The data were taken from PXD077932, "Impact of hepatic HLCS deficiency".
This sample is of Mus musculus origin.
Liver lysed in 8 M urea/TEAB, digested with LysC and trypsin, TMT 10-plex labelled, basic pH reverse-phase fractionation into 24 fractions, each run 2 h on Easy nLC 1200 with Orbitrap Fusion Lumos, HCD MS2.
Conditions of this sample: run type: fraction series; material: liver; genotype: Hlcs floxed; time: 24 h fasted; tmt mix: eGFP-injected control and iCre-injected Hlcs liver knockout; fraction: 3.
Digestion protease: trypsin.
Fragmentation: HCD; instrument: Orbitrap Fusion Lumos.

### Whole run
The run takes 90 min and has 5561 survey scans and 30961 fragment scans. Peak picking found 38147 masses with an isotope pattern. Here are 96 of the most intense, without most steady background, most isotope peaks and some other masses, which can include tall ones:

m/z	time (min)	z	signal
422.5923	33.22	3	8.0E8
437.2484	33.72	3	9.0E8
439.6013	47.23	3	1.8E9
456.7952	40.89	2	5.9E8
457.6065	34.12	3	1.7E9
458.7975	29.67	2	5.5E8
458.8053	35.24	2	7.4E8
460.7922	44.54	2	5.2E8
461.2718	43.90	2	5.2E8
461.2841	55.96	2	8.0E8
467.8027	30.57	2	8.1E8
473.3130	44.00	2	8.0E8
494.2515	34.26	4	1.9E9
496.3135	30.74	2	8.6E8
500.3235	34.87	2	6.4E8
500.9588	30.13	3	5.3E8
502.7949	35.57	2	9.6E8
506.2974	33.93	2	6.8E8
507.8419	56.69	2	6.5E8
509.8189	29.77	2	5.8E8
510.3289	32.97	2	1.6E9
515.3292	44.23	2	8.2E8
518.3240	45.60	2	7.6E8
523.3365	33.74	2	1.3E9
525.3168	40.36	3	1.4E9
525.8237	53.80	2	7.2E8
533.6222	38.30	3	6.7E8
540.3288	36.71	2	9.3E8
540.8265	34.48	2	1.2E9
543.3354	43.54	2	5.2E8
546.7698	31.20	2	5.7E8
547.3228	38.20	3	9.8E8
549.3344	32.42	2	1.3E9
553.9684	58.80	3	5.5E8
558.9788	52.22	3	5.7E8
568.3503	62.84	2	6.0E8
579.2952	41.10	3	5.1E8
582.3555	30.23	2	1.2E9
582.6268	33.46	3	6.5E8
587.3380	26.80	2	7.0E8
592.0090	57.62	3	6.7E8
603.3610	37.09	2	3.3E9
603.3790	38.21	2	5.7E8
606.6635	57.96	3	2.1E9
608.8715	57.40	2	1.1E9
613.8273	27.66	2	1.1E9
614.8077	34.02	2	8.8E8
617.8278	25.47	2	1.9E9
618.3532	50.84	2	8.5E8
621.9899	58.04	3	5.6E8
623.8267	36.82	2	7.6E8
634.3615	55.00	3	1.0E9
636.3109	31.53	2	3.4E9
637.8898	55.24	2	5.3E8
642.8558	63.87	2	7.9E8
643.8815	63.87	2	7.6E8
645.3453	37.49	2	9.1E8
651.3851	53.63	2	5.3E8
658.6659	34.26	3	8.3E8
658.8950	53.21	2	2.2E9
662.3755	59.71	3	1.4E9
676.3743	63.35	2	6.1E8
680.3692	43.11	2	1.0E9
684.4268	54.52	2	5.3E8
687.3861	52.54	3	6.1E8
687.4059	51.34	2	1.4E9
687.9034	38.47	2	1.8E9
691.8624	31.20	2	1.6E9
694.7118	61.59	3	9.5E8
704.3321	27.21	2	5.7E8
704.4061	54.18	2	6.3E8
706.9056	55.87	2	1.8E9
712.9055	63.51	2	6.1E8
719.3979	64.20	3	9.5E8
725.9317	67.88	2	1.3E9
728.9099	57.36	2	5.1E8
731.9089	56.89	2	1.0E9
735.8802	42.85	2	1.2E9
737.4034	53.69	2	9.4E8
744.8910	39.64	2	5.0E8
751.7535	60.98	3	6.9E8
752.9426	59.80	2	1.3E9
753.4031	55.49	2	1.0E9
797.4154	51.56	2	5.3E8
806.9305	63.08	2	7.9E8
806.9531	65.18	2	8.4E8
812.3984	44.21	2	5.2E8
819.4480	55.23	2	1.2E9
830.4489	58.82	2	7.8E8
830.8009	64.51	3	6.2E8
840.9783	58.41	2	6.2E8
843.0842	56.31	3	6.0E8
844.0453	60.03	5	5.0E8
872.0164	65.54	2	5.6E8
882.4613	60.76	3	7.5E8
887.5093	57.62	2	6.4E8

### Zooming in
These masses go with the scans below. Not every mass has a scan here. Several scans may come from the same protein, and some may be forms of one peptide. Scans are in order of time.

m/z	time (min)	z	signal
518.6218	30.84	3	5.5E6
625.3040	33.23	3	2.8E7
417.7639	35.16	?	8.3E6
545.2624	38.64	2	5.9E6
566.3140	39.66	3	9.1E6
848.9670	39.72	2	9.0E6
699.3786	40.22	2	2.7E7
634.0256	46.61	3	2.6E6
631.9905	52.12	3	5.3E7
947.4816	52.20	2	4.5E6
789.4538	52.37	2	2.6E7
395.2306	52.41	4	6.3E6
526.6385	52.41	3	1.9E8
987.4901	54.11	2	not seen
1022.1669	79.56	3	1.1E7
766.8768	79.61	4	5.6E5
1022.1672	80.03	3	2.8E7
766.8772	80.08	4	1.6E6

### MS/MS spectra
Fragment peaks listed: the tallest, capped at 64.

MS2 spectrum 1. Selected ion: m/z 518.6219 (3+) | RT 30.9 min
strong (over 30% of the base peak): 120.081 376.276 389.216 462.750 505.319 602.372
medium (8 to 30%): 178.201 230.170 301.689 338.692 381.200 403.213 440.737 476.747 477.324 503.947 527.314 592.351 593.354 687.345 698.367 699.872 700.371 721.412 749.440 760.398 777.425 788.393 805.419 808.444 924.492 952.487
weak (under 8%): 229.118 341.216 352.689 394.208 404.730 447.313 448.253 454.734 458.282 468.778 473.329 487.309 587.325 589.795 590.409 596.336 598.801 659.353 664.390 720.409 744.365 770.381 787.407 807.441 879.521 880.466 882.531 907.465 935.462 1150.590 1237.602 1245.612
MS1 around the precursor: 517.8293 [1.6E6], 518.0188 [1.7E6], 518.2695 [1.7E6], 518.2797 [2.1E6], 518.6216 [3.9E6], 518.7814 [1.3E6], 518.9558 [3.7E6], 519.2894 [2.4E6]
Interpretation: [+229.1629]-RTGC[+57.0215]TFPEK[+229.1629] (confidence 99%)
Source protein: Adenosine kinase (Adk, P55264)
Labelled peaks: 376.276: y1 | 505.319: y2 | 602.372: y3 | 301.689: y3^2 | 749.440: y4 | 352.689: b4^2 | 805.419: b5 | 403.213: b5^2 | 952.487: b6 | 476.747: b6^2 | 589.795: b8^2 | 487.309: y2-H2O | 527.314: b3-NH3 | 687.345: b4-NH3 | 787.407: b5-H2O | 788.393: b5-NH3 | 394.208: b5-H2O^2 | 935.462: b6-NH3 | 924.492: a6 | 777.425: p^2 | 120.081: imm. F | 230.170: tag ion

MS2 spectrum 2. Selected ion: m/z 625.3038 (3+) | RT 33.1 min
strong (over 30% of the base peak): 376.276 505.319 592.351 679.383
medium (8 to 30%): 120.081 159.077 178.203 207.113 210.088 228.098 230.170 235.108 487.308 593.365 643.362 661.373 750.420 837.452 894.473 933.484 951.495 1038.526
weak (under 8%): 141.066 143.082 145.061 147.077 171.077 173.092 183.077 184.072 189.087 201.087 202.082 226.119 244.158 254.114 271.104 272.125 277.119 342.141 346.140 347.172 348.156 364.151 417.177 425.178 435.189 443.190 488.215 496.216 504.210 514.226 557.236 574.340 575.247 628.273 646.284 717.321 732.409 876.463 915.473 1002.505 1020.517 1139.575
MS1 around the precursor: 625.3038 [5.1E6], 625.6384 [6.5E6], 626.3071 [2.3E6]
Interpretation: GTSFEAAATSGGSASSEK[+229.1629] (confidence 99%)
Source protein: Electron transfer flavoprotein subunit alpha, mitochondrial (Etfa, Q99LC5)
Labelled peaks: 376.276: y1 | 505.319: y2 | 592.351: y3 | 679.383: y4 | 750.420: y5 | 837.452: y6 | 894.473: y7 | 951.495: y8 | 1038.526: y9 | 1139.575: y10 | 159.077: b2 | 487.308: y2-H2O | 244.158: y2-H2O^2 | 574.340: y3-H2O | 661.373: y4-H2O | 732.409: y5-H2O | 876.463: y7-H2O | 933.484: y8-H2O | 1020.517: y9-H2O | 141.066: b2-H2O | 228.098: b3-H2O | 504.210: b5-H2O | 575.247: b6-H2O | 646.284: b7-H2O | 717.321: b8-H2O | 143.082: internal-AA | 145.061: internal-SG | 171.077: internal-TS-H2O | 173.092: internal-AT | 183.077: internal-EA-H2O | 184.072: internal-SGG-H2O | 189.087: internal-TS | 201.087: internal-EA | 202.082: internal-SGG | 207.113: internal-SF-CO | 235.108: internal-SF | 254.114: internal-EAA-H2O | 272.125: internal-EAA | 277.119: internal-FE | 346.140: internal-SFE-H2O | 348.156: internal-FEA | 364.151: internal-SFE | 435.189: internal-SFEA | 120.081: imm. F | 230.170: tag ion

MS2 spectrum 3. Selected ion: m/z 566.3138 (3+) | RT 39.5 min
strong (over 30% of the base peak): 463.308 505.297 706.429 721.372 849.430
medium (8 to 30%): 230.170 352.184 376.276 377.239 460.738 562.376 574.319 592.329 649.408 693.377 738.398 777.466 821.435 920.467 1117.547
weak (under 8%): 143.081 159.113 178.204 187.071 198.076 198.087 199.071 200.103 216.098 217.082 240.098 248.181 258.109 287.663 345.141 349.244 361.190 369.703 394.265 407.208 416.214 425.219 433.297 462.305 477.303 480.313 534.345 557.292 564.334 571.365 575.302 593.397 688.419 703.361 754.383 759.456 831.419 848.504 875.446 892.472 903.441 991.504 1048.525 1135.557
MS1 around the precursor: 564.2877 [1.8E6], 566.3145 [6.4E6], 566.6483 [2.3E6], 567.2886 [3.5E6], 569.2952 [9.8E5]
Interpretation: [+229.1629]-FQSEQAAGSVSK[+229.1629] (confidence 99%)
Source protein: Mitochondrial fission 1 protein (Fis1, Q9CQ92)
Labelled peaks: 376.276: y1 | 463.308: y2 | 562.376: y3 | 649.408: y4 | 706.429: y5 | 777.466: y6 | 848.504: y7 | 377.239: b1 | 505.297: b2 | 592.329: b3 | 721.372: b4 | 849.430: b5 | 920.467: b6 | 991.504: b7 | 1048.525: b8 | 1135.557: b9 | 688.419: y5-H2O | 759.456: y6-H2O | 574.319: b3-H2O | 575.302: b3-NH3 | 703.361: b4-H2O | 831.419: b5-H2O | 903.441: b6-NH3 | 1117.547: b9-H2O | 349.244: a1 | 477.303: a2 | 564.334: a3 | 693.377: a4 | 821.435: a5 | 892.472: a6 | 143.081: internal-AA | 198.087: internal-QS-H2O | 199.071: internal-SE-H2O | 200.103: internal-QA | 216.098: internal-QS | 217.082: internal-SE | 240.098: internal-EQ-H2O | 258.109: internal-EQ | 345.141: internal-QSE | 230.170: tag ion

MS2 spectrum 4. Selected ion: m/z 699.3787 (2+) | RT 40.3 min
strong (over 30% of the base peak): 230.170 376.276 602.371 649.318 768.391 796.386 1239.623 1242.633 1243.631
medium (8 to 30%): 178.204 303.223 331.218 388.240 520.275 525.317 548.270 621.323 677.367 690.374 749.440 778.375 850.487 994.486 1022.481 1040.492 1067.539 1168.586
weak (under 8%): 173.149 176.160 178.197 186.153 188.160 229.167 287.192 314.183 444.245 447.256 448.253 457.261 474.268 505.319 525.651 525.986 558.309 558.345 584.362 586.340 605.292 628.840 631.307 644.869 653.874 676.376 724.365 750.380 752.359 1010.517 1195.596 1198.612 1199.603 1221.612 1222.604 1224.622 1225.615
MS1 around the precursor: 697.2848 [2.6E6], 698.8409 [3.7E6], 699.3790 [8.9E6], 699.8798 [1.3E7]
Against scan 1, the neutral mass is about 156.10 Da lighter. The peaks in common include scan 1's y1, y2, y3 and y4. Moved by the same mass: scan 1's b5 to 649.318 (b4 here), b6 to 796.386 (b5 here).
Interpretation: [+229.1629]-TGC[+57.0215]TFPEK[+229.1629] (confidence 99%)
Source protein: Adenosine kinase (Adk, P55264)
Labelled peaks: 376.276: y1 | 505.319: y2 | 602.371: y3 | 749.440: y4 | 850.487: y5 | 1010.517: y6 | 1067.539: y7 | 331.218: b1 | 388.240: b2 | 548.270: b3 | 649.318: b4 | 796.386: b5 | 1022.481: b7 | 584.362: y3-H2O | 631.307: b4-H2O | 778.375: b5-H2O | 303.223: a1 | 520.275: a3 | 621.323: a4 | 768.391: a5 | 994.486: a7 | 690.374: p-H2O^2 | 230.170: tag ion

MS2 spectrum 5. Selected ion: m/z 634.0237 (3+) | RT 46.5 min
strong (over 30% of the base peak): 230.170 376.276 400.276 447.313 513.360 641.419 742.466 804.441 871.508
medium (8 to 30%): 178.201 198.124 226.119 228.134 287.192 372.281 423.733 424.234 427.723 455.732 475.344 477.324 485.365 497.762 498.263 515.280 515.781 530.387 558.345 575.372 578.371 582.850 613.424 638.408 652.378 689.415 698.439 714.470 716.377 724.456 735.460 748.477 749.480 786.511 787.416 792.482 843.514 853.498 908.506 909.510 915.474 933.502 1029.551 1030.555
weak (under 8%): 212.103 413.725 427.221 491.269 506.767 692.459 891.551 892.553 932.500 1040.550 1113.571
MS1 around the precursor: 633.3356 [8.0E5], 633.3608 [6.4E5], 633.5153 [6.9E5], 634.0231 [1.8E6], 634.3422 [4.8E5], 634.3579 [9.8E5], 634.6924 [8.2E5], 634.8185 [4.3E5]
Interpretation: [+229.1629]-GLLQTEPQN[+0.9840]NQAK[+229.1629] (confidence 95%)
Source protein: Mitochondrial fission 1 protein (Fis1, Q9CQ92)
Labelled peaks: 376.276: y1 | 447.313: y2 | 575.372: y3 | 689.415: y4 | 804.441: y5 | 932.500: y6 | 1029.551: y7 | 515.280: y7^2 | 287.192: b1 | 400.276: b2 | 513.360: b3 | 641.419: b4 | 742.466: b5 | 871.508: b6 | 558.345: y3-NH3 | 787.416: y5-NH3 | 915.474: y6-NH3 | 506.767: y7-NH3^2 | 724.456: b5-H2O | 853.498: b6-H2O | 372.281: a2 | 485.365: a3 | 613.424: a4 | 714.470: a5 | 843.514: a6 | 198.124: internal-PQ-CO | 226.119: internal-PQ | 230.170: tag ion | 515.781: y7^2 13C | 933.502: y6 13C | 1030.555: y7 13C

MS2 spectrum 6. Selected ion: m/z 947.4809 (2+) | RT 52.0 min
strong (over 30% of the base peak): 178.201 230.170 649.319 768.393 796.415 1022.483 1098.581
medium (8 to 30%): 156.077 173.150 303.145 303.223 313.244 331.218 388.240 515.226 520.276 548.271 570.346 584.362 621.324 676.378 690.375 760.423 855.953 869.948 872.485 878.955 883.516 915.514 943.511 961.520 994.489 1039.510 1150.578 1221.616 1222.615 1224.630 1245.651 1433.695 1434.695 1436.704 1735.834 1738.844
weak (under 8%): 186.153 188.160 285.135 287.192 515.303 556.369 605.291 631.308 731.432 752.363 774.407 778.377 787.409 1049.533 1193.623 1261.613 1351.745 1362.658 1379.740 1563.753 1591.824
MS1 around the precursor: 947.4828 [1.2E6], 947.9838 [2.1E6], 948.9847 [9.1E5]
Compared with scan 4, this peptide measures about 496.20 Da heavier. Shared peaks include that scan's b1, b2, b3, b4 and b7. Moved by the same mass: that scan's y1 to 872.485 (y5 here), y3 to 1098.581 (y7 here), y4 to 1245.651 (y8 here), y7 to 1563.753 (y11 here).
Interpretation: [+229.1629]-TGC[+57.0215]TFPEK[+229.1629]PDFH (confidence 99%)
Source protein: Adenosine kinase (Adk, P55264)
Labelled peaks: 156.077: y1 | 303.145: y2 | 515.226: y4 | 872.485: y5 | 1098.581: y7 | 1245.651: y8 | 1563.753: y11 | 331.218: b1 | 388.240: b2 | 548.271: b3 | 649.319: b4 | 1022.483: b7 | 1379.740: b8 | 690.375: b8^2 | 1591.824: b10 | 796.415: b10^2 | 869.948: b11^2 | 285.135: y2-H2O | 631.308: b4-H2O | 778.377: b5-H2O | 787.409: b10-H2O^2 | 303.223: a1 | 520.276: a3 | 621.324: a4 | 994.489: a7 | 1351.745: a8 | 570.346: internal-K[+229.1629]PD | 584.362: internal-PEK[+229.1629] | 731.432: internal-FPEK[+229.1629] | 943.511: internal-PEK[+229.1629]PDF | 230.170: tag ion

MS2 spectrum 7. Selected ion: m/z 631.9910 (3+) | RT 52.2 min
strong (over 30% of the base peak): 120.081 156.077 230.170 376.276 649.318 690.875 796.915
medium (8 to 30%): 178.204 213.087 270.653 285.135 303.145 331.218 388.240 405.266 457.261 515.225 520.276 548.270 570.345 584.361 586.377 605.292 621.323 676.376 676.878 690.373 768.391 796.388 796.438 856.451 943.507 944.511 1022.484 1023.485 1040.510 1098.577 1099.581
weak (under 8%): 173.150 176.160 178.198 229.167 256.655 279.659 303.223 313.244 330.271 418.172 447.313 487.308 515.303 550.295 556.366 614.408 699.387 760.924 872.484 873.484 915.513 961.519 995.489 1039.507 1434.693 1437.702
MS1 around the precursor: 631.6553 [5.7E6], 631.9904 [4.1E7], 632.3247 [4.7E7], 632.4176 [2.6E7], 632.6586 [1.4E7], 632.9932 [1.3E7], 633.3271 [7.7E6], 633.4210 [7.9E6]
The same neutral mass as scan 6, at another charge and at about the same time. Recurring here: scan 6's b4, b7, b8^2, y1, y2, y4, y5 and y7.
Interpretation: [+229.1629]-TGC[+57.0215]TFPEK[+229.1629]PDFH (confidence 99%)
Source protein: Adenosine kinase (Adk, P55264)
Labelled peaks: 156.077: y1 | 303.145: y2 | 418.172: y3 | 515.225: y4 | 872.484: y5 | 1098.577: y7 | 331.218: b1 | 388.240: b2 | 548.270: b3 | 649.318: b4 | 796.388: b5 | 1022.484: b7 | 690.373: b8^2 | 285.135: y2-H2O | 303.223: a1 | 520.276: a3 | 621.323: a4 | 768.391: a5 | 570.345: internal-K[+229.1629]PD | 584.361: internal-PEK[+229.1629] | 699.387: internal-EK[+229.1629]PD | 796.438: internal-PEK[+229.1629]PD | 943.507: internal-PEK[+229.1629]PDF | 120.081: imm. F | 230.170: tag ion | 944.511: internal-PEK[+229.1629]PDF 13C | 1023.485: b7 13C

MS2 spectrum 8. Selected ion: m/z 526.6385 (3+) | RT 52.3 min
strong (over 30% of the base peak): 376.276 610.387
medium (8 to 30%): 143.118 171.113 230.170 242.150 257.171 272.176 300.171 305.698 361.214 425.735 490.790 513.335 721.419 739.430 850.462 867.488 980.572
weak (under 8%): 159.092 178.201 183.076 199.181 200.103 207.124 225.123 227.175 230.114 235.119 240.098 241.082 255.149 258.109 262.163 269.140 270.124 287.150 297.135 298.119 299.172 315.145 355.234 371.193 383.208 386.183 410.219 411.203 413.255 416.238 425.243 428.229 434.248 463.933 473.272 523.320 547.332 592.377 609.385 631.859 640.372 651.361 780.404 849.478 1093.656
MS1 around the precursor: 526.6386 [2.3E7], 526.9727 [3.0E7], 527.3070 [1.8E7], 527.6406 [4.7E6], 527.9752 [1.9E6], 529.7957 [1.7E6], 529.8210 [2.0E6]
Interpretation: VAQWLIQEPHK[+229.1629] (confidence 99%)
Source protein: Adenosine kinase (Adk, P55264)
Labelled peaks: 376.276: y1 | 513.335: y2 | 257.171: y2^2 | 610.387: y3 | 305.698: y3^2 | 739.430: y4 | 867.488: y5 | 434.248: y5^2 | 980.572: y6 | 490.790: y6^2 | 1093.656: y7 | 547.332: y7^2 | 640.372: y8^2 | 171.113: b2 | 299.172: b3 | 592.377: y3-H2O | 721.419: y4-H2O | 361.214: y4-H2O^2 | 849.478: y5-H2O | 850.462: y5-NH3 | 425.243: y5-H2O^2 | 425.735: y5-NH3^2 | 631.859: y8-NH3^2 | 143.118: a2 | 199.181: internal-LI-CO | 200.103: internal-AQ | 207.124: internal-PH-CO | 227.175: internal-LI | 230.114: internal-QE-CO | 235.119: internal-PH | 240.098: internal-QE-H2O | 242.150: internal-IQ | 258.109: internal-QE | 272.176: internal-WL-CO | 287.150: internal-QW-CO | 300.171: internal-WL | 315.145: internal-QW | 355.234: internal-LIQ | 371.193: internal-IQE | 386.183: internal-AQW | 413.255: internal-WLI | 428.229: internal-QWL | 159.092: imm. W | 230.170: tag ion

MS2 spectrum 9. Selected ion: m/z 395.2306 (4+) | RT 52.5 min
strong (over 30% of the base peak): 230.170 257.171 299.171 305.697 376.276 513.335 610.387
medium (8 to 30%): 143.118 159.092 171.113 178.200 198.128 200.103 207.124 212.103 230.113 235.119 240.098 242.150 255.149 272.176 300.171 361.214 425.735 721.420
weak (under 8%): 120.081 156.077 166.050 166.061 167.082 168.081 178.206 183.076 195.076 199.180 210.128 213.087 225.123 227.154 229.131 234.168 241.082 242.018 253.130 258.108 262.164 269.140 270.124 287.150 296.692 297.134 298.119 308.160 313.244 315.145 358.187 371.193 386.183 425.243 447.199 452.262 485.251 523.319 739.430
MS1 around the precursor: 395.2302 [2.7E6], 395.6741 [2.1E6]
Same neutral mass as scan 8, at another charge and at about the same time. Recurring here: scan 8's b2, b3, y1, y2, y2^2, y3, y3^2 and y4.
Interpretation: VAQWLIQEPHK[+229.1629] (confidence 99%)
Source protein: Adenosine kinase (Adk, P55264)
Labelled peaks: 376.276: y1 | 513.335: y2 | 257.171: y2^2 | 610.387: y3 | 305.697: y3^2 | 739.430: y4 | 171.113: b2 | 299.171: b3 | 485.251: b4 | 721.420: y4-H2O | 361.214: y4-H2O^2 | 425.243: y5-H2O^2 | 425.735: y5-NH3^2 | 143.118: a2 | 200.103: internal-AQ | 207.124: internal-PH-CO | 230.113: internal-QE-CO | 235.119: internal-PH | 240.098: internal-QE-H2O | 242.150: internal-IQ | 258.108: internal-QE | 272.176: internal-WL-CO | 287.150: internal-QW-CO | 300.171: internal-WL | 315.145: internal-QW | 371.193: internal-IQE | 386.183: internal-AQW | 159.092: imm. W | 230.170: tag ion

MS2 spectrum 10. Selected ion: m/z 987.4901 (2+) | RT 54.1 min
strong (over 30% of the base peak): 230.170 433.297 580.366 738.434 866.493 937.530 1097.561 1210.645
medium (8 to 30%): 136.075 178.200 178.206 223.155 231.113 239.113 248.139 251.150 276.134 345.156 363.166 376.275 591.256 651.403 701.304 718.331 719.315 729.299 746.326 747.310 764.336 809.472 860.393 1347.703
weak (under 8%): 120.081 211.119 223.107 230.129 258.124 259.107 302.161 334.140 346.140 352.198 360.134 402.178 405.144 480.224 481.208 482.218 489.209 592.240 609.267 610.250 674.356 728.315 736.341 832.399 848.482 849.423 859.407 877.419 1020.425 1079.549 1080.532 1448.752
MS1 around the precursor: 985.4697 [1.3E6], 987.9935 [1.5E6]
Interpretation: QFSYTHIC[+57.0215]AGASAFGK[+229.1629] (confidence 99%)
Source protein: Electron transfer flavoprotein subunit alpha, mitochondrial (Etfa, Q99LC5)
Labelled peaks: 376.275: y1 | 433.297: y2 | 580.366: y3 | 651.403: y4 | 738.434: y5 | 809.472: y6 | 866.493: y7 | 937.530: y8 | 1097.561: y9 | 1210.645: y10 | 1347.703: y11 | 674.356: y11^2 | 1448.752: y12 | 276.134: b2 | 363.166: b3 | 764.336: b6 | 877.419: b7 | 848.482: y7-H2O | 1079.549: y9-H2O | 1080.532: y9-NH3 | 258.124: b2-H2O | 259.107: b2-NH3 | 345.156: b3-H2O | 346.140: b3-NH3 | 609.267: b5-H2O | 610.250: b5-NH3 | 746.326: b6-H2O | 747.310: b6-NH3 | 859.407: b7-H2O | 860.393: b7-NH3 | 1020.425: b8-NH3 | 248.139: a2 | 736.341: a6 | 849.423: a7 | 211.119: internal-TH-CO | 223.155: internal-HI-CO | 239.113: internal-TH | 251.150: internal-HI | 352.198: internal-THI | 360.134: internal-C[+57.0215]AGA | 402.178: internal-YTH | 482.218: internal-HIC[+57.0215]A | 489.209: internal-SYTH | 120.081: imm. F | 136.075: imm. Y | 230.170: tag ion

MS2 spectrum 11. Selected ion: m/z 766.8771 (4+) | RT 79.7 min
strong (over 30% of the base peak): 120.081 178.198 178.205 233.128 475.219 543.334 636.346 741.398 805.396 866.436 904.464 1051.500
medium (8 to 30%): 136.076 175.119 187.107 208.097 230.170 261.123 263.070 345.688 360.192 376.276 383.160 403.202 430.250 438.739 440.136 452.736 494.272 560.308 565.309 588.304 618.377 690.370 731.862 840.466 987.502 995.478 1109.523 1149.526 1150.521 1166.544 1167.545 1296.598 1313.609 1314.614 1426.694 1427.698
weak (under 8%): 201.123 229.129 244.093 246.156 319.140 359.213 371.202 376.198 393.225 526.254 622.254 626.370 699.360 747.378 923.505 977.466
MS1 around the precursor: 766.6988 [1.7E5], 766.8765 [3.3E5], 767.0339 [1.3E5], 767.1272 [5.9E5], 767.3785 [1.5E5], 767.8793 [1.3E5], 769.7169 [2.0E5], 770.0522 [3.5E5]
Interpretation: [+229.1629]-EALM[+15.9949]DVM[+15.9949]PYVDILFGNETEAATFAR (confidence 99%)
Source protein: Adenosine kinase (Adk, P55264)
Labelled peaks: 175.119: y1 | 246.156: y2 | 393.225: y3 | 494.272: y4 | 565.309: y5 | 636.346: y6 | 866.436: y8 | 995.478: y9 | 1109.523: y10 | 1166.544: y11 | 1313.609: y12 | 1426.694: y13 | 359.213: b1 | 430.250: b2 | 543.334: b3 | 690.370: b4 | 805.396: b5 | 904.464: b6 | 1051.500: b7 | 229.129: y2-NH3 | 376.198: y3-NH3 | 747.378: y7-H2O | 977.466: y9-H2O | 1149.526: y11-NH3 | 626.370: b4-CH4SO | 741.398: b5-CH4SO | 840.466: b6-CH4SO | 987.502: b7-CH4SO | 233.128: internal-PY-CO | 244.093: internal-NE | 261.123: internal-PY | 263.070: internal-M[+15.9949]D | 319.140: internal-FGN | 360.192: internal-PYV | 475.219: internal-LM[+15.9949]DV | 588.304: internal-PYVDI | 120.081: imm. F | 136.076: imm. Y | 230.170: tag ion | 1150.521: y11-NH3 13C | 1167.545: y11 13C | 1314.614: y12 13C | 1427.698: y13 13C

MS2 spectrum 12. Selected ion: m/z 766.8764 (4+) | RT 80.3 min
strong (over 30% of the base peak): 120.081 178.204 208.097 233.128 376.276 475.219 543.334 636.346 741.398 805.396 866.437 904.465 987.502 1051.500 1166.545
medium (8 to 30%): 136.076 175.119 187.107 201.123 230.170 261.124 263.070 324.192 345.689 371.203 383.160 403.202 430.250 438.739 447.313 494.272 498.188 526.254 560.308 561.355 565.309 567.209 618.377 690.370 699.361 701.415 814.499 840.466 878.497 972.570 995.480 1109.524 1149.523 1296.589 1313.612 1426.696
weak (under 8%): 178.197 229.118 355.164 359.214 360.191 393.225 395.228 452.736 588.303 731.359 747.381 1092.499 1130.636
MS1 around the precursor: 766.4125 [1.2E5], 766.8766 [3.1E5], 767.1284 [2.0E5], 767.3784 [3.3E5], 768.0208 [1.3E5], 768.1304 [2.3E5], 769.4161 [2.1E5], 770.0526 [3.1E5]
Same precursor as scan 11. Shared peaks include that scan's y5, y6, y8, y9, y10, y11, y12 and y13.
Interpretation: [+229.1629]-EALM[+15.9949]DVM[+15.9949]PYVDILFGNETEAATFAR (confidence 99%)
Source protein: Adenosine kinase (Adk, P55264)
Labelled peaks: 175.119: y1 | 393.225: y3 | 494.272: y4 | 565.309: y5 | 636.346: y6 | 866.437: y8 | 995.480: y9 | 1109.524: y10 | 1166.545: y11 | 1313.612: y12 | 1426.696: y13 | 359.214: b1 | 430.250: b2 | 543.334: b3 | 690.370: b4 | 805.396: b5 | 904.465: b6 | 1051.500: b7 | 747.381: y7-H2O | 1092.499: y10-NH3 | 1149.523: y11-NH3 | 1296.589: y12-NH3 | 741.398: b5-CH4SO | 840.466: b6-CH4SO | 987.502: b7-CH4SO | 201.123: internal-DI-CO | 229.118: internal-DI | 233.128: internal-PY-CO | 261.124: internal-PY | 263.070: internal-M[+15.9949]D | 360.191: internal-PYV | 475.219: internal-LM[+15.9949]DV | 588.303: internal-PYVDI | 120.081: imm. F | 136.076: imm. Y | 230.170: tag ion

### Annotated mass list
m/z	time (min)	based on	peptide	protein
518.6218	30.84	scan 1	[+229.1629]-RTGC[+57.0215]TFPEK[+229.1629]	Adk
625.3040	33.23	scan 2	GTSFEAAATSGGSASSEK[+229.1629]	Etfa
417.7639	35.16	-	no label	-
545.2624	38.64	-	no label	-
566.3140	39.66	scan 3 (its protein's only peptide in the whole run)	[+229.1629]-FQSEQAAGSVSK[+229.1629]	Fis1 (rests on one peptide)
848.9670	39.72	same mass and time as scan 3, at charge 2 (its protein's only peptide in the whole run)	[+229.1629]-FQSEQAAGSVSK[+229.1629]	Fis1 (rests on one peptide)
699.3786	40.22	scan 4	[+229.1629]-TGC[+57.0215]TFPEK[+229.1629]	Adk
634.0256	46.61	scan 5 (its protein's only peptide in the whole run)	[+229.1629]-GLLQTEPQN[+0.9840]NQAK[+229.1629]	Fis1 (rests on one peptide)
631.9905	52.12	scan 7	[+229.1629]-TGC[+57.0215]TFPEK[+229.1629]PDFH	Adk
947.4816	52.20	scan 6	[+229.1629]-TGC[+57.0215]TFPEK[+229.1629]PDFH	Adk
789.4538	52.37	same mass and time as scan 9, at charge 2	VAQWLIQEPHK[+229.1629]	Adk
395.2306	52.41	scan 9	VAQWLIQEPHK[+229.1629]	Adk
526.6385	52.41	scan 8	VAQWLIQEPHK[+229.1629]	Adk
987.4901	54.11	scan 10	QFSYTHIC[+57.0215]AGASAFGK[+229.1629]	Etfa
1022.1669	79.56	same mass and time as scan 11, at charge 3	[+229.1629]-EALM[+15.9949]DVM[+15.9949]PYVDILFGNETEAATFAR	Adk
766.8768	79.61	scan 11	[+229.1629]-EALM[+15.9949]DVM[+15.9949]PYVDILFGNETEAATFAR	Adk
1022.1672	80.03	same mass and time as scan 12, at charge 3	[+229.1629]-EALM[+15.9949]DVM[+15.9949]PYVDILFGNETEAATFAR	Adk
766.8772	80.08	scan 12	[+229.1629]-EALM[+15.9949]DVM[+15.9949]PYVDILFGNETEAATFAR	Adk

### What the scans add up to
- Scans 1, 4, 6, 7, 8, 9, 11 and 12: 5 peptides of Adenosine kinase (Adk, P55264). These scans cover residues 88-98, 224-248 and 349-361 of its 361 residues.
- Scans 2 and 10: 2 peptides of Electron transfer flavoprotein subunit alpha, mitochondrial (Etfa, Q99LC5). These scans cover residues 102-117 and 170-187 of its 333 residues.
- Scans 3 and 5: 2 peptides of Mitochondrial fission 1 protein (Fis1, Q9CQ92). These scans cover residues 21-32 and 96-108 of its 152 residues.